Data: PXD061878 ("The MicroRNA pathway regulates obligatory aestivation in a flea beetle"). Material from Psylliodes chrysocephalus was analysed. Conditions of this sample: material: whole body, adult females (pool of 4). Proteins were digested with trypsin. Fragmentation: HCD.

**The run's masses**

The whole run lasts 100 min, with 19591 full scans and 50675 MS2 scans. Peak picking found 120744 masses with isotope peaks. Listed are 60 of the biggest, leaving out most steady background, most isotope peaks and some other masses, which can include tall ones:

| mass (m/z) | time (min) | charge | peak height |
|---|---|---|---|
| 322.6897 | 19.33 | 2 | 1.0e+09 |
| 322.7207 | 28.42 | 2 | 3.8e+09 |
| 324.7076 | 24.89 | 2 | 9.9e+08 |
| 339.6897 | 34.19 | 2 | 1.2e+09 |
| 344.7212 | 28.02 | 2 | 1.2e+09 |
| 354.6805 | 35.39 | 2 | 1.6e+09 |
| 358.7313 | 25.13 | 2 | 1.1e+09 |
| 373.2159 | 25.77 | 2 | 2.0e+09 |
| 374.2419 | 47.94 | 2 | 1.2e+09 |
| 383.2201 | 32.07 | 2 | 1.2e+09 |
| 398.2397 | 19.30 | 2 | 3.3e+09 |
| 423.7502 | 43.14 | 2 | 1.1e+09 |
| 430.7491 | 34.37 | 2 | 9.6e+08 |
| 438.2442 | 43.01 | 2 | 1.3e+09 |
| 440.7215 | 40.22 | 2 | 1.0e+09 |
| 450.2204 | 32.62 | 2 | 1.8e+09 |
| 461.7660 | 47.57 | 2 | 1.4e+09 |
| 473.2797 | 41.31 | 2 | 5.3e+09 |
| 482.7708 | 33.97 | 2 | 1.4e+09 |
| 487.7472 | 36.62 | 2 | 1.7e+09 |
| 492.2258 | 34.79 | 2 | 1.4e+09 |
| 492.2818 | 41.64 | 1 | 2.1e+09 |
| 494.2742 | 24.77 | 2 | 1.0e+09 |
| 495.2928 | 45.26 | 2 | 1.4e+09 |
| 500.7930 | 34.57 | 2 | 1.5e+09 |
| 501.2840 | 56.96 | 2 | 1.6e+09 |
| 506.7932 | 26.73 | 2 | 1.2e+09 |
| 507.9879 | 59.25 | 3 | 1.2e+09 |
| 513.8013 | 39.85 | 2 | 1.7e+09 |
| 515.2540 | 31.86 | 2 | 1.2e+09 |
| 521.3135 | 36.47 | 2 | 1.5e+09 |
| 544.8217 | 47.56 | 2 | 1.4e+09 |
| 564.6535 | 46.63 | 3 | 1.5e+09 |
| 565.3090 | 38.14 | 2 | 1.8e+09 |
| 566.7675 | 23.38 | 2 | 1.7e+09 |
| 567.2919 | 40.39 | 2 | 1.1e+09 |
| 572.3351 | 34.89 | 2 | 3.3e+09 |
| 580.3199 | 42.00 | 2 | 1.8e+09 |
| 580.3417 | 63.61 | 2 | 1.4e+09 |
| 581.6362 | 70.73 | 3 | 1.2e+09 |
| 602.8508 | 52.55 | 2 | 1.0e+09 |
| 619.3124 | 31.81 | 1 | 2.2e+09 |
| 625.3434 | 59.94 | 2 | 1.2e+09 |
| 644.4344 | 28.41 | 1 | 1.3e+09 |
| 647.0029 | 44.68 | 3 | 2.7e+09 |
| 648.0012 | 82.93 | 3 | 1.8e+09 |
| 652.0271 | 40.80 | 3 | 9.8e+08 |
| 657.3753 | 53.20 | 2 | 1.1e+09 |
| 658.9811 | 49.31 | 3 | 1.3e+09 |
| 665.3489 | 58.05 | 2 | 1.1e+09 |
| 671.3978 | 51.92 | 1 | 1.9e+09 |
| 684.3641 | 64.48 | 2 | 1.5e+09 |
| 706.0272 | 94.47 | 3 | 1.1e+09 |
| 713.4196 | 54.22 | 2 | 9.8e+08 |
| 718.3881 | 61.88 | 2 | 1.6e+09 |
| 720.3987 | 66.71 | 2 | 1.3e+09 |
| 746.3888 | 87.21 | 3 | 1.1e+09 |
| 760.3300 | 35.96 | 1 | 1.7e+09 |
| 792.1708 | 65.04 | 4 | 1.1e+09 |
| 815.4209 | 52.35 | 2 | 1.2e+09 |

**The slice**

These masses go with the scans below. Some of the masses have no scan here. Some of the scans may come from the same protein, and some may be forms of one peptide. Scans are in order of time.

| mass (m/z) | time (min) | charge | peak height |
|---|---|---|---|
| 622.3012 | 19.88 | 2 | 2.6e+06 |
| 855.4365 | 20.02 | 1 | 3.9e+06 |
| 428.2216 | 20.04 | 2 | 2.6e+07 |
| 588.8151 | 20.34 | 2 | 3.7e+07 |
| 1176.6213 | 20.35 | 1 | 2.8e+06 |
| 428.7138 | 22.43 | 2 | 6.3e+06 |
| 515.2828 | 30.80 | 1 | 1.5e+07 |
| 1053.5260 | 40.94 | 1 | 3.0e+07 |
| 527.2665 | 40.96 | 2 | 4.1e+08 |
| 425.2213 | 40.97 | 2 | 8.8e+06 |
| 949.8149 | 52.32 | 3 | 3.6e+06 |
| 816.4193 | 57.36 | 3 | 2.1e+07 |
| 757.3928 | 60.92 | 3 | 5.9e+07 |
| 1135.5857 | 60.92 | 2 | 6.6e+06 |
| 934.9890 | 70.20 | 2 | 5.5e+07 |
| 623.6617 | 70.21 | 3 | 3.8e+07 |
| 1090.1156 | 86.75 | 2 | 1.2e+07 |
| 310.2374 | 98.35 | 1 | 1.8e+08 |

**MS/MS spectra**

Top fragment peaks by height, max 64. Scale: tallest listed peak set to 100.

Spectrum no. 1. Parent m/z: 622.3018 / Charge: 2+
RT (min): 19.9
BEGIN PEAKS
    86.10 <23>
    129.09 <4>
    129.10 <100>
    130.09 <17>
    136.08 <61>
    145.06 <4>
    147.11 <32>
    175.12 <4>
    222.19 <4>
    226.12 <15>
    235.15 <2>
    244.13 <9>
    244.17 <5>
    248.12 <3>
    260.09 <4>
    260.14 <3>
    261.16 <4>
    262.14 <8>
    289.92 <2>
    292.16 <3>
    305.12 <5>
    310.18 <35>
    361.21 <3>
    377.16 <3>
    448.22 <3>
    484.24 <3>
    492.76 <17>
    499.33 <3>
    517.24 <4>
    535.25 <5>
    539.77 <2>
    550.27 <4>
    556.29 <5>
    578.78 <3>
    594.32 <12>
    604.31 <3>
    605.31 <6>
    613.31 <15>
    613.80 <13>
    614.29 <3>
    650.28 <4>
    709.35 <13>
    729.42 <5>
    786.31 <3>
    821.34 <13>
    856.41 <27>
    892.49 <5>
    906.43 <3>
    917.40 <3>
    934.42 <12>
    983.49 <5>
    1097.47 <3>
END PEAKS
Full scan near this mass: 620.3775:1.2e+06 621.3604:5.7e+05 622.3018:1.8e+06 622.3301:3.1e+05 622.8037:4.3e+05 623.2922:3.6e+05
Putative IDs:
  SGDKFN[Deamidated]GNLYK, probability 99%
Fragment ions:
- y1-H2O, 129.10
- Y immonium, 136.08
- y2, 310.18
- y1, 147.11
- y7, 856.41
- L/I immonium, 86.10
- y1-NH3, 130.09
- y8++, 492.76
- y6, 709.35
- b8, 821.34
- b9, 934.42
- y5, 594.32
- internal DK, 244.13
- b5, 535.25
- b2, 145.06
- b6, 650.28
- b3, 260.09
- y9++, 550.27
- b5-H2O, 517.24
- y2-H2O, 292.16
- b10, 1097.47
- a9, 906.43
- y10++, 578.78
- y8-NH3++, 484.24
- internal GDKF, 448.22
- b9-NH3, 917.40

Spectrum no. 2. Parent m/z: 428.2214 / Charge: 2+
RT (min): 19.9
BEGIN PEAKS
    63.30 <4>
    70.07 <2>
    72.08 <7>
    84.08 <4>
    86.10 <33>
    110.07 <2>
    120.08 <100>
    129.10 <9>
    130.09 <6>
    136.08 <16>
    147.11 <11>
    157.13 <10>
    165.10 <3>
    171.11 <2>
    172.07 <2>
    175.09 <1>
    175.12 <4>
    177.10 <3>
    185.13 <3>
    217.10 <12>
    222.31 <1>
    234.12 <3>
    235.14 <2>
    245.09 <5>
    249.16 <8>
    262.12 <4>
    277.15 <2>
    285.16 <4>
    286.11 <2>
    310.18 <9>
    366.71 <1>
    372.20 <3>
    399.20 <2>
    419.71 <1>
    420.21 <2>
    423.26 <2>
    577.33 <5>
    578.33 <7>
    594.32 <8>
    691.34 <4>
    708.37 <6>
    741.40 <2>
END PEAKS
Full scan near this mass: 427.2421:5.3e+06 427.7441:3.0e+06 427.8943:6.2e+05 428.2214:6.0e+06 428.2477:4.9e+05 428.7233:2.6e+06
Against scan 1, the neutral mass is about 388.16 Da lighter. Recurring here: that scan's y1, y2 and y5. Moved by the same mass: scan 1's b6 to 262.12 (b2 here).
Putative IDs:
  FNGNLYK, probability 98%
Fragment ions:
- F immonium, 120.08
- L/I immonium, 86.10
- Y immonium, 136.08
- y1, 147.11
- y1-H2O, 129.10
- y2, 310.18
- y5, 594.32
- internal LY-CO, 249.16
- y6, 708.37
- y1-NH3, 130.09
- b2-NH3, 245.09
- internal GNL, 285.16
- K-NH3 immonium, 84.08
- b2, 262.12
- y6-NH3, 691.34
- a2, 234.12
- internal NG, 172.07
- internal NGNL, 399.20
- y3, 423.26
- internal NGN, 286.11
- internal LY, 277.15
- prec-NH3++, 419.71

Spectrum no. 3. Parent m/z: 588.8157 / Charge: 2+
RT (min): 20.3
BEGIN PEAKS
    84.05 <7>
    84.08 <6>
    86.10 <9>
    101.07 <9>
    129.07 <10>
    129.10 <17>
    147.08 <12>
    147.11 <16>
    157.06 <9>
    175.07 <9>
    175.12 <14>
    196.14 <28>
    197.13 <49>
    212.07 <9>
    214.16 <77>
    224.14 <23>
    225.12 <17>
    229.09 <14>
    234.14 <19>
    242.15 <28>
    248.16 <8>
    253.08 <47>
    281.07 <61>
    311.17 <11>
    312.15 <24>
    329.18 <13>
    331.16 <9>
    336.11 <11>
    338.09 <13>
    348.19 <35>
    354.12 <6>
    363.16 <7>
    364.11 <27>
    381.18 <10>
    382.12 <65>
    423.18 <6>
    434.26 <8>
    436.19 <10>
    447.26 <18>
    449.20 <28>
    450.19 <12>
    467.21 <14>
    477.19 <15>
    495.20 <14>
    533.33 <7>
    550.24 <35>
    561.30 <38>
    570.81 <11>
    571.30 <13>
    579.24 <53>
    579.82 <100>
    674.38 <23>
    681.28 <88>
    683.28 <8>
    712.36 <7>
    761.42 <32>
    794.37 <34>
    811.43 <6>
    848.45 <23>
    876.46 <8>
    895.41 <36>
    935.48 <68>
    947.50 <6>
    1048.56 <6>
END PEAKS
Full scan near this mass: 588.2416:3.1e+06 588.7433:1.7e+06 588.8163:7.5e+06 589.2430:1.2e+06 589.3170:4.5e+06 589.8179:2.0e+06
Putative IDs:
  QLSSSLNVNSK, probability 99%
Fragment ions:
- a2, 214.16
- y9, 935.48
- y5, 561.30
- y3, 348.19
- y7, 761.42
- b2, 242.15
- b3-NH3, 312.15
- y8, 848.45
- y6, 674.38
- b2-H2O, 224.14
- y2, 234.14
- y4, 447.26
- y1-H2O, 129.10
- b2-NH3, 225.12
- y1, 147.11
- b3, 329.18
- internal SS-CO, 147.08
- b3-H2O, 311.17
- L/I immonium, 86.10
- internal SS-H2O, 157.06
- a1, 101.07
- internal SS, 175.07
- y3-NH3, 331.16
- Q-NH3 immonium, 84.05
- b7-H2O, 712.36
- y10, 1048.56
- b8-H2O, 811.43
- K-NH3 immonium, 84.08

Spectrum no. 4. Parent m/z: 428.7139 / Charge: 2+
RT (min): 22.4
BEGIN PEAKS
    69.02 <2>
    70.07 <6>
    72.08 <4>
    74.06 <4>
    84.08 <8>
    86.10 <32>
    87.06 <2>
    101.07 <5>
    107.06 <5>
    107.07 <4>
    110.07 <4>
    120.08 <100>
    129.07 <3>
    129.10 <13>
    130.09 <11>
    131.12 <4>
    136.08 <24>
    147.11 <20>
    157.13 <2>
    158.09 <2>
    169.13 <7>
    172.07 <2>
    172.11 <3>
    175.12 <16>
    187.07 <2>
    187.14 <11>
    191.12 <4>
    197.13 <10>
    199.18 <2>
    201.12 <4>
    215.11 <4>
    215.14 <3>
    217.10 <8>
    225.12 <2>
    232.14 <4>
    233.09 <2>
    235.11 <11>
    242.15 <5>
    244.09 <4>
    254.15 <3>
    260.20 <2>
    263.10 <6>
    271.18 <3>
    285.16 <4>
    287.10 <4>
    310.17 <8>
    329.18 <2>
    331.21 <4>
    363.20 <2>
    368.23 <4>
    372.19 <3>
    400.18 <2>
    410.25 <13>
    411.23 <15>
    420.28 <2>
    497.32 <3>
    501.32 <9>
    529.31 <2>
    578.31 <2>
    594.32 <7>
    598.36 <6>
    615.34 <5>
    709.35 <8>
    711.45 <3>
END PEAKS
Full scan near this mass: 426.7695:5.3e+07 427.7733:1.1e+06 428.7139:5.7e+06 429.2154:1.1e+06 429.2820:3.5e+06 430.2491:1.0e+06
Against scan 2, the neutral mass is about 0.99 Da heavier. Recurring here: that scan's y1, y2 and y5. Shifted by that mass: that scan's b2 to 263.10, y6 to 709.35.
Putative IDs:
  FN[Deamidated]GNLYK, probability 95%
Fragment ions:
- F immonium, 120.08
- L/I immonium, 86.10
- Y immonium, 136.08
- y1, 147.11
- y1-H2O, 129.10
- a2, 235.11
- y1-NH3, 130.09
- y6, 709.35
- K-NH3 immonium, 84.08
- y2, 310.17
- y5, 594.32
- b2, 263.10
- internal N[Deamidated]GN, 287.10
- internal GNL, 285.16
- internal N[Deamidated]GNL, 400.18
- N immonium, 87.06
- internal GN, 172.07

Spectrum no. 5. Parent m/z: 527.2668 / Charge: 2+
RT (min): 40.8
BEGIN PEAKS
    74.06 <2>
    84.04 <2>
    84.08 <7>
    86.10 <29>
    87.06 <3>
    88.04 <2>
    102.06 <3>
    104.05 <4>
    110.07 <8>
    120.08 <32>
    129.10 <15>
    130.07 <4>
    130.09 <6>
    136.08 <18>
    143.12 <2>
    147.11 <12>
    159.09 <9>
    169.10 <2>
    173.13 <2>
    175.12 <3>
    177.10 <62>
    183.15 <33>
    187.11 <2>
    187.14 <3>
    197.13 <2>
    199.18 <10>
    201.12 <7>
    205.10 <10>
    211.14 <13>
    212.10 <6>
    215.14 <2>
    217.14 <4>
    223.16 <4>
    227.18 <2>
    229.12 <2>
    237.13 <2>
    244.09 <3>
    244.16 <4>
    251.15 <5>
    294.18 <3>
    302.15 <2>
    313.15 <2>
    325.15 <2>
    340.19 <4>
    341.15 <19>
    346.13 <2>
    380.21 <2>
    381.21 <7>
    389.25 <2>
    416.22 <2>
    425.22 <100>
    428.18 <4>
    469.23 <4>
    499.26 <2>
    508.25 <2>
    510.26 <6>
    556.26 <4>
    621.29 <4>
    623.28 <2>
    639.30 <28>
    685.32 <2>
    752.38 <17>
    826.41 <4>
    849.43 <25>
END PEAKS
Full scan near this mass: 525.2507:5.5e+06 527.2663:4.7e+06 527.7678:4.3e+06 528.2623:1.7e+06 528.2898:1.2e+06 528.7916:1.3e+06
Putative IDs:
  GFPIEESFK, probability 99%
Fragment ions:
- y7++, 425.22
- a2, 177.10
- internal PI-CO, 183.15
- F immonium, 120.08
- L/I immonium, 86.10
- y5, 639.30
- y7, 849.43
- y6, 752.38
- y1-H2O, 129.10
- internal PI, 211.14
- y1, 147.11
- b2, 205.10
- K-NH3 immonium, 84.08
- y3, 381.21
- y1-NH3, 130.09
- y4, 510.26
- internal PIE, 340.19
- internal PIEES, 556.26
- y5-H2O, 621.29
- internal PIEE, 469.23
- y2, 294.18
- E immonium, 102.06
- y7-H2O++, 416.22
- b3, 302.15
- E-H2O immonium, 84.04

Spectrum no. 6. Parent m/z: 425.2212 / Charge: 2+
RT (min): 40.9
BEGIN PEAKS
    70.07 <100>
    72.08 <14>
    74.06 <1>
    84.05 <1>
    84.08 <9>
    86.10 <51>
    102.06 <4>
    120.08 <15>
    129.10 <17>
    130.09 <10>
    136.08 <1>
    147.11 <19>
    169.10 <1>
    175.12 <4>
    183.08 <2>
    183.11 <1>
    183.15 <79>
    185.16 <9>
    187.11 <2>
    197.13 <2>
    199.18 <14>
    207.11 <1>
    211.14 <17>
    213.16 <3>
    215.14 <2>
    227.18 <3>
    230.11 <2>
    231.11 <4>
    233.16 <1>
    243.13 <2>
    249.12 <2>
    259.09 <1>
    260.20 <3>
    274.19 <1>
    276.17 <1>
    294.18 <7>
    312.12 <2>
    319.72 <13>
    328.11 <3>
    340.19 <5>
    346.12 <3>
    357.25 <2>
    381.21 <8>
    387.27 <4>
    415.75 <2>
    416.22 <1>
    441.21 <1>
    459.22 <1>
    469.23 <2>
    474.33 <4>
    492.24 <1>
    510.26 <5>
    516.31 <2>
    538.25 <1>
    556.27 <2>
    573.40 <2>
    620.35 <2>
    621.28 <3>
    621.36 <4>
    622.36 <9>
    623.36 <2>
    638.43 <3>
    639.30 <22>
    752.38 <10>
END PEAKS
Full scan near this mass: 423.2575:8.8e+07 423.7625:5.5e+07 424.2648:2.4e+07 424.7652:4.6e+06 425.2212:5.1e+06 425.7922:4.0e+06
Relative to scan 5, this peptide measures about 204.09 Da lighter. The two peak together, so the shorter may have broken off the longer in the ion source. The peaks in common include scan 5's y1, y2, y3, y4, y5 and y6.
Putative IDs:
  PIEESFK, probability 99%
Fragment ions:
- P immonium, 70.07
- a2, 183.15
- L/I immonium, 86.10
- y5, 639.30
- y1, 147.11
- b2, 211.14
- y1-H2O, 129.10
- F immonium, 120.08
- y1-NH3, 130.09
- y6, 752.38
- K-NH3 immonium, 84.08
- y3, 381.21
- y2, 294.18
- y4, 510.26
- b3, 340.19
- E immonium, 102.06
- internal EES-H2O, 328.11
- internal EES, 346.12
- internal IE-CO, 215.14
- b4, 469.23
- internal IE, 243.13
- b5, 556.27
- y2-H2O, 276.17
- E-H2O immonium, 84.05
- prec-H2O++, 416.22
- b5-H2O, 538.25
- y4-H2O, 492.24
- internal EE, 259.09

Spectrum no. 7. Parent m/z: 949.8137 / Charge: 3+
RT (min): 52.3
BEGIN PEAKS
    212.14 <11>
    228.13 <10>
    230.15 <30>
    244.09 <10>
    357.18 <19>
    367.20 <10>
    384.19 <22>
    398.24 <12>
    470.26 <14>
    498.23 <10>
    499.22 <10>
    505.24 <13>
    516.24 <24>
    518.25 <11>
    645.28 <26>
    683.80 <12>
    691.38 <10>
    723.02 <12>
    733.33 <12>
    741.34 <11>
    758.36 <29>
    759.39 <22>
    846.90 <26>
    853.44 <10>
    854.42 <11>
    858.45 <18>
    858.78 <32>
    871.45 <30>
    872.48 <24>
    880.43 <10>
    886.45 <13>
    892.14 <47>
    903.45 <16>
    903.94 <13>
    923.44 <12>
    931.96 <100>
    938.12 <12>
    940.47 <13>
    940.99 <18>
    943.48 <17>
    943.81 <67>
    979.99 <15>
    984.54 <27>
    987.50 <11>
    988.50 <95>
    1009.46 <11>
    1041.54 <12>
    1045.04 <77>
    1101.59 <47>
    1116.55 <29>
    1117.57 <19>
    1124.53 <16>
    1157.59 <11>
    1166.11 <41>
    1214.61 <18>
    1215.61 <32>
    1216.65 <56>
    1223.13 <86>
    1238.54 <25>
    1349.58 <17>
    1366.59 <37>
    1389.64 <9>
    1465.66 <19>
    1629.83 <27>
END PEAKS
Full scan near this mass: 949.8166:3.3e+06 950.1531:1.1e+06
Putative IDs:
  GDTKNELLLGLNLVQNDEERNNGYK via the M+1 peak, probability 99%
Fragment ions:
- y16++, 931.96
- y17++, 988.50
- y21++, 1223.13
- y18++, 1045.04
- prec-NH3+++, 943.81
- y19++, 1101.59
- y20++, 1166.11
- y11, 1366.59
- y22+++ isotope, 858.78
- b8, 871.45
- internal TK, 230.15
- b7, 758.36
- b9, 984.54
- b6, 645.28
- y14++, 846.90
- y10, 1238.54
- b5, 516.24
- b4-H2O, 384.19
- b20-H2O++, 1117.57
- internal NEL, 357.18
- y12, 1465.66
- y21-NH3++, 1214.61
- y22+++, 858.45
- prec-H2O+++, 943.48
- y11-NH3, 1349.58
- y15++, 903.45
- y17-NH3++, 979.99
- internal NELL, 470.26
- y8++, 505.24
- y12++, 733.33
- b10, 1041.54
- internal LGLN, 398.24
- y16-NH3++, 923.44
- y11++, 683.80
- y20-NH3++, 1157.59
- b8-NH3, 854.42
- internal TK-H2O, 212.14
- b7-NH3, 741.34
- y8, 1009.46
- y3, 367.20
- b8-H2O, 853.44
- y7, 880.43
- b13++, 691.38
- internal NE, 244.09
- b5-NH3, 499.22
- internal LN, 228.13
- b5-H2O, 498.23

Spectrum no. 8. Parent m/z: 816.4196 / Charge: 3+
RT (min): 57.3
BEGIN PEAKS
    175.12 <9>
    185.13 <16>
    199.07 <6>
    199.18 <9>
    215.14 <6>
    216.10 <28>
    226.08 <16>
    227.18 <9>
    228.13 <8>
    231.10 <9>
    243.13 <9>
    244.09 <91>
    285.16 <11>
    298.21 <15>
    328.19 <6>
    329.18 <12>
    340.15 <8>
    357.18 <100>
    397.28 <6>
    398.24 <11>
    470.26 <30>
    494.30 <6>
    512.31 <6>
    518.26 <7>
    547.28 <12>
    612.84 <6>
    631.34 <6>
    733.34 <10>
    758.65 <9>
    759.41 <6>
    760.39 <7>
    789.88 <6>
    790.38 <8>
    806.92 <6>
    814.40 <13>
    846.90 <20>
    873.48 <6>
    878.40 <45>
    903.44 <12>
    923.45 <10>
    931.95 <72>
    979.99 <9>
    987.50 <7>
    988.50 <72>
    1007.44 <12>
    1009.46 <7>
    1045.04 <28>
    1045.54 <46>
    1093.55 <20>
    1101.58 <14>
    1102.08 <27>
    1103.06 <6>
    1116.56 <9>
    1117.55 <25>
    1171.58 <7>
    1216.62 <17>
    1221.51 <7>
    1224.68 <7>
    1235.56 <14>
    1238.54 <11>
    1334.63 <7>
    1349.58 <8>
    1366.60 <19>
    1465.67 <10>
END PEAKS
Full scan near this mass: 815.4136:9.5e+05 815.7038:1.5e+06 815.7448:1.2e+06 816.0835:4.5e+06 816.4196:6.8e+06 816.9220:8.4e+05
Putative IDs:
  NELLLGLNLVQNDEERNNGYK via the M+2 peak, probability 99%
Fragment ions:
- b3, 357.18
- b2, 244.09
- y17++, 988.50
- y16++, 931.95
- y18++ isotope, 1045.54
- b4, 470.26
- y18++, 1045.04
- a2, 216.10
- y19++ isotope, 1102.08
- y14++, 846.90
- y11, 1366.60
- b2-H2O, 226.08
- y19++, 1101.58
- a3, 329.18
- y15++, 903.44
- internal GLN, 285.16
- internal LGLN, 398.24
- y10, 1238.54
- y12++, 733.34
- y16-NH3++, 923.45
- y12, 1465.67
- internal LL, 227.18
- y17-NH3++, 979.99
- internal LL-CO, 199.18
- internal EL, 243.13
- b3-NH3, 340.15
- y11-NH3, 1349.58
- internal LN, 228.13
- y13++ isotope, 790.38
- y8, 1009.46
- y10-NH3, 1221.51
- internal EL-CO, 215.14
- y13++, 789.88
- internal LLLG, 397.28

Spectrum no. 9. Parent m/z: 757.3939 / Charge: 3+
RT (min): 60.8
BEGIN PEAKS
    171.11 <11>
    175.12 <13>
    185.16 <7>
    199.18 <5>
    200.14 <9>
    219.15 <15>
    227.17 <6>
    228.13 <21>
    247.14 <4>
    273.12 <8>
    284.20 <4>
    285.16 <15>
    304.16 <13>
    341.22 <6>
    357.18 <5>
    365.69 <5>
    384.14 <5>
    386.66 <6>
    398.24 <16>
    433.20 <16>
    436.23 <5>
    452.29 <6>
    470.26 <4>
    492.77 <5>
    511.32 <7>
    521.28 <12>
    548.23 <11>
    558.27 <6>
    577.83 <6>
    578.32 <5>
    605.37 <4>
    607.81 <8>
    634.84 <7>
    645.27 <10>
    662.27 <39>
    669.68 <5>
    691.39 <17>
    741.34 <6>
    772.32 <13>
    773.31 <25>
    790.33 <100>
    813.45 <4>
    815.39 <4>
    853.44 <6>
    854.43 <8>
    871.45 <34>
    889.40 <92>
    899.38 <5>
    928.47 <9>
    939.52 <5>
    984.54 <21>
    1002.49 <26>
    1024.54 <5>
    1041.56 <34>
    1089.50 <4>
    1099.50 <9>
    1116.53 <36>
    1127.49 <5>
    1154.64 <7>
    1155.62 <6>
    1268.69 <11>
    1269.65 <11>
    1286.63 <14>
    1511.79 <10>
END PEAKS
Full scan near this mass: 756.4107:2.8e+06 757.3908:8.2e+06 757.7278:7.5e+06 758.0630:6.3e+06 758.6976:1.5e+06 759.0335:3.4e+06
Putative IDs:
  GDTKNELLLGLNLVQNDEER, probability 99%
Fragment ions:
- y6, 790.33
- y7, 889.40
- y5, 662.27
- y9, 1116.53
- b8, 871.45
- b10, 1041.56
- y8, 1002.49
- y6-NH3, 773.31
- internal LN, 228.13
- b9, 984.54
- b13++, 691.39
- internal LGLN, 398.24
- y3, 433.20
- internal GLN, 285.16
- y11, 1286.63
- y1, 175.12
- y6-H2O, 772.32
- y2, 304.16
- b10++, 521.28
- b12, 1268.69
- y4, 548.23
- internal LG, 171.11
- internal LN-CO, 200.14
- y9-NH3, 1099.50
- b12++, 634.84
- b11, 1154.64
- b11++, 577.83
- y6-H2O++, 386.66
- internal LNL, 341.22
- b7-NH3, 741.34
- b8-H2O, 853.44
- internal LL, 227.17
- internal LL-CO, 199.18
- internal NEL, 357.18
- b9++, 492.77
- b10-NH3, 1024.54
- b8++, 436.23
- internal LLG, 284.20
- internal NELL, 470.26
- y14++, 813.45

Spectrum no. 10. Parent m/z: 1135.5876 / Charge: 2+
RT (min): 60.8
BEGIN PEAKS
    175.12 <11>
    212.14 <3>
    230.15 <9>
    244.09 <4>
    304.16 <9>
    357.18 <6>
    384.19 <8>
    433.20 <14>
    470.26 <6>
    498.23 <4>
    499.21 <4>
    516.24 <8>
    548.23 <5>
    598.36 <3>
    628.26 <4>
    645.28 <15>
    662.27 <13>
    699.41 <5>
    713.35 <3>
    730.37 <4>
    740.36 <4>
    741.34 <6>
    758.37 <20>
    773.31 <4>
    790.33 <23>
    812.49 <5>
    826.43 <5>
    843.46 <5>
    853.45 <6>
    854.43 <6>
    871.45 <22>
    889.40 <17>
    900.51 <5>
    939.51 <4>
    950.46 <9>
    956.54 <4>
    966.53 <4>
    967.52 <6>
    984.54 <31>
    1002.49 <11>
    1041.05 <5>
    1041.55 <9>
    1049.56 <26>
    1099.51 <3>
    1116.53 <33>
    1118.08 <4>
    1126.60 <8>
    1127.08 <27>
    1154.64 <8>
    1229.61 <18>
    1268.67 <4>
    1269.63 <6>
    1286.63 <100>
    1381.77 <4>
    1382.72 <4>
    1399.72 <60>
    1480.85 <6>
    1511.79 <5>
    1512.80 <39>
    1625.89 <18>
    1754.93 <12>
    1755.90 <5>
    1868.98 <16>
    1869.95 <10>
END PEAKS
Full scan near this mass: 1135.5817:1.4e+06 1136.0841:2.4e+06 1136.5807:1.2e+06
The same neutral mass as scan 9, at another charge and at about the same time. The peaks in common include that scan's y3, y4, y5, y6, y7, y8, y9 and y11.
Putative IDs:
  GDTKNELLLGLNLVQNDEER, probability 99%
Fragment ions:
- y11, 1286.63
- y12, 1399.72
- y13, 1512.80
- y9, 1116.53
- b9, 984.54
- prec-NH3++, 1127.08
- y18++, 1049.56
- y6, 790.33
- b8, 871.45
- b7, 758.37
- y14, 1625.89
- y10, 1229.61
- y7, 889.40
- y16, 1868.98
- b6, 645.28
- y3, 433.20
- y5, 662.27
- y15, 1754.93
- y8, 1002.49
- y1, 175.12
- y2, 304.16
- b10, 1041.55
- internal TK, 230.15
- b11, 1154.64
- b5, 516.24
- b4-H2O, 384.19
- internal NEL, 357.18
- b14, 1480.85
- b7-NH3, 741.34
- b8-NH3, 854.43
- internal NELL, 470.26
- b9-NH3, 967.52
- y4, 548.23
- a8, 843.46
- y18-NH3++, 1041.05
- a7, 730.37
- b7-H2O, 740.36
- b9-H2O, 966.53
- b5-NH3, 499.21
- b13, 1381.77
- b6-NH3, 628.26
- b12, 1268.67
- internal NE, 244.09
- b5-H2O, 498.23
- a9, 956.54
- y6-NH3, 773.31
- internal TK-H2O, 212.14

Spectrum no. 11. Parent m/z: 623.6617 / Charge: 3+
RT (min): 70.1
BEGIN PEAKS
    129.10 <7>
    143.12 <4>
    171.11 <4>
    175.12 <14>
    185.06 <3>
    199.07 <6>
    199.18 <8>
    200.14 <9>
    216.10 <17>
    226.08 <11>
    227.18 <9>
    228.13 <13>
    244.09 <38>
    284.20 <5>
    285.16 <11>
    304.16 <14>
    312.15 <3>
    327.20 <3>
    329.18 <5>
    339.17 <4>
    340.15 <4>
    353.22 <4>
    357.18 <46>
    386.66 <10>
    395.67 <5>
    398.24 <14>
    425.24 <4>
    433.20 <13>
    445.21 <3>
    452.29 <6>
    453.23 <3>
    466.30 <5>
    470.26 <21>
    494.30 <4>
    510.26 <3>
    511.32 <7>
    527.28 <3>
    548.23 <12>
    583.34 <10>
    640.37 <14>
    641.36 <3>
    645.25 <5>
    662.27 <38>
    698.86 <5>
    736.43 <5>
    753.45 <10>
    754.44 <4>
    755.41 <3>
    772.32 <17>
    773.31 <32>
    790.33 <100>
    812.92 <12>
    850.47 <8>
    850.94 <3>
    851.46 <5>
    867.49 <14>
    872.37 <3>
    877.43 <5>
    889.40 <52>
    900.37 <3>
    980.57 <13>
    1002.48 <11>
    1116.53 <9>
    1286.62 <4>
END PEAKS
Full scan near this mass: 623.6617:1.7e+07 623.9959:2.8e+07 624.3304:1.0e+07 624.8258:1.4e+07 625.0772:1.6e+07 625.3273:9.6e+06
Compared with scan 9, this peptide measures about 401.20 Da lighter. The peaks in common include that scan's y3, y4, y5, y6, y7, y8, y9 and y11. Shifted by that mass: scan 9's b8 to 470.26 (b4 here), b9 to 583.34 (b5 here), b10 to 640.37 (b6 here), b11 to 753.45 (b7 here), b12 to 867.49 (b8 here).
Putative IDs:
  NELLLGLNLVQNDEER, probability 99%
Fragment ions:
- y6, 790.33
- y7, 889.40
- b3, 357.18
- b2, 244.09
- y5, 662.27
- y6-NH3, 773.31
- b4, 470.26
- y6-H2O, 772.32
- a2, 216.10
- y1, 175.12
- b6, 640.37
- y2, 304.16
- internal LGLN, 398.24
- b8, 867.49
- internal LN, 228.13
- b9, 980.57
- y3, 433.20
- y4, 548.23
- internal GLN, 285.16
- b2-H2O, 226.08
- y8, 1002.48
- b5, 583.34
- b7, 753.45
- y6-H2O++, 386.66
- internal LN-CO, 200.14
- y9, 1116.53
- internal LL, 227.18
- internal LL-CO, 199.18
- b8-NH3, 850.47
- internal LLG, 284.20
- a3, 329.18
- b7-NH3, 736.43
- y6++, 395.67
- y11, 1286.62
- b3-NH3, 340.15
- internal LG-CO, 143.12
- b3-H2O, 339.17
- internal LG, 171.11
- internal NLV, 327.20
- y7++, 445.21
- b4-NH3, 453.23
- y7-NH3, 872.37

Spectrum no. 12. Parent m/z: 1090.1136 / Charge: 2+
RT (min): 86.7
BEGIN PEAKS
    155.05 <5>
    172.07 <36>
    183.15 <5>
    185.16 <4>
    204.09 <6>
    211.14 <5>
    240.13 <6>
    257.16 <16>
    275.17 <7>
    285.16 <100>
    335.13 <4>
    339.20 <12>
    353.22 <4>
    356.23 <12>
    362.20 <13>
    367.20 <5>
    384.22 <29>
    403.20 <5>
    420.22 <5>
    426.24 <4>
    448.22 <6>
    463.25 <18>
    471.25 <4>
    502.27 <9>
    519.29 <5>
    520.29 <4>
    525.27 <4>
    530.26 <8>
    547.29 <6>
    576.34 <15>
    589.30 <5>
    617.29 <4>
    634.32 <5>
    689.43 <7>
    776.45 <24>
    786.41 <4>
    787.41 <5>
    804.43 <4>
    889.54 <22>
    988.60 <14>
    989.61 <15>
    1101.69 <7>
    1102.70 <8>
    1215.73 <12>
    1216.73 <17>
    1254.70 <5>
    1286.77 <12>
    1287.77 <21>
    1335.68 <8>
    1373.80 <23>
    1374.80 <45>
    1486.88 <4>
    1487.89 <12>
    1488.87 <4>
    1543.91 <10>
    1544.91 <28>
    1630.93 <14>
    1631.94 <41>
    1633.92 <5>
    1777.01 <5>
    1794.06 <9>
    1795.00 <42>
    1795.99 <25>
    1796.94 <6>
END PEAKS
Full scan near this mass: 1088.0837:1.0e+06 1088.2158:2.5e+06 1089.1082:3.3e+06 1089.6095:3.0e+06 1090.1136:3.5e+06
Putative IDs:
  GNLVYSGLSANLVLSLLTSGAK via the M+2 peak, probability 98%
Fragment ions:
- b3, 285.16
- y14 isotope, 1374.80
- y17 isotope, 1631.94
- b2, 172.07
- b4, 384.22
- y16 isotope, 1544.91
- y8, 776.45
- y14, 1373.80
- y9, 889.54
- y13 isotope, 1287.77
- y5, 463.25
- y12 isotope, 1216.73
- a3, 257.16
- y6, 576.34
- y10 isotope, 989.61
- y17, 1630.93
- y10, 988.60
- y4, 362.20
- y12, 1215.73
- a4, 356.23
- y15 isotope, 1487.89
- y13, 1286.77
- y16, 1543.91
- y11 isotope, 1102.70
- b5-NH3, 530.26
- y3, 275.17
- y11, 1101.69
- y7, 689.43
- b5, 547.29
- b4-NH3, 367.20
- b2-NH3, 155.05
- a5, 519.29
- b8-NH3, 787.41
- b6, 634.32
- b8, 804.43
- b6-NH3, 617.29
- y15, 1486.88
- b8-H2O, 786.41

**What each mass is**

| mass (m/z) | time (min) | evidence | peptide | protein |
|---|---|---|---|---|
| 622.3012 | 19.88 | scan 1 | SGDKFN[Deamidated]GNLYK | Serpin domain-containing protein (A0A9P0CN97) |
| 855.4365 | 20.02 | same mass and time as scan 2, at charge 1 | FNGNLYK | Serpin domain-containing protein (A0A9P0CN97) |
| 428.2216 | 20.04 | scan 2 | FNGNLYK | Serpin domain-containing protein (A0A9P0CN97) |
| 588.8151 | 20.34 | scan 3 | QLSSSLNVNSK | Serpin domain-containing protein (A0A9P0CN97) |
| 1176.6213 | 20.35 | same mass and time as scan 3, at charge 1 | QLSSSLNVNSK | Serpin domain-containing protein (A0A9P0CN97) |
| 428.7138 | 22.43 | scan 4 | FN[Deamidated]GNLYK | Serpin domain-containing protein (A0A9P0CN97) |
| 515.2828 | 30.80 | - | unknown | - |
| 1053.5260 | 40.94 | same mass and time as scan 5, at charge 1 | GFPIEESFK | Serpin domain-containing protein (A0A9P0CN97) |
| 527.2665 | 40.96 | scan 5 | GFPIEESFK | Serpin domain-containing protein (A0A9P0CN97) |
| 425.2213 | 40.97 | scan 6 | PIEESFK | Serpin domain-containing protein (A0A9P0CN97) |
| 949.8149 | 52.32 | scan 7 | GDTKNELLLGLNLVQNDEERNNGYK via the M+1 peak | Serpin domain-containing protein (A0A9P0CN97) |
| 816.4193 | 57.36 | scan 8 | NELLLGLNLVQNDEERNNGYK via the M+2 peak | Serpin domain-containing protein (A0A9P0CN97) |
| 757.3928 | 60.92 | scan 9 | GDTKNELLLGLNLVQNDEER | Serpin domain-containing protein (A0A9P0CN97) |
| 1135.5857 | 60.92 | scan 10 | GDTKNELLLGLNLVQNDEER | Serpin domain-containing protein (A0A9P0CN97) |
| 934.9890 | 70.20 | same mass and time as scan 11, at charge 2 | NELLLGLNLVQNDEER | Serpin domain-containing protein (A0A9P0CN97) |
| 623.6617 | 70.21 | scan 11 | NELLLGLNLVQNDEER | Serpin domain-containing protein (A0A9P0CN97) |
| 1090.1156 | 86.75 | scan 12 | GNLVYSGLSANLVLSLLTSGAK via the M+2 peak | Serpin domain-containing protein (A0A9P0CN97) |
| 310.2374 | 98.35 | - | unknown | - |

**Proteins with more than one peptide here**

- Scans 1, 2, 3, 4, 5, 6, 7, 8, 9, 10, 11 and 12: 10 peptides of Serpin domain-containing protein (PSYICH_LOCUS5996, A0A9P0CN97). These scans cover residues 30-40, 48-105 and 120-128 of its 389 residues.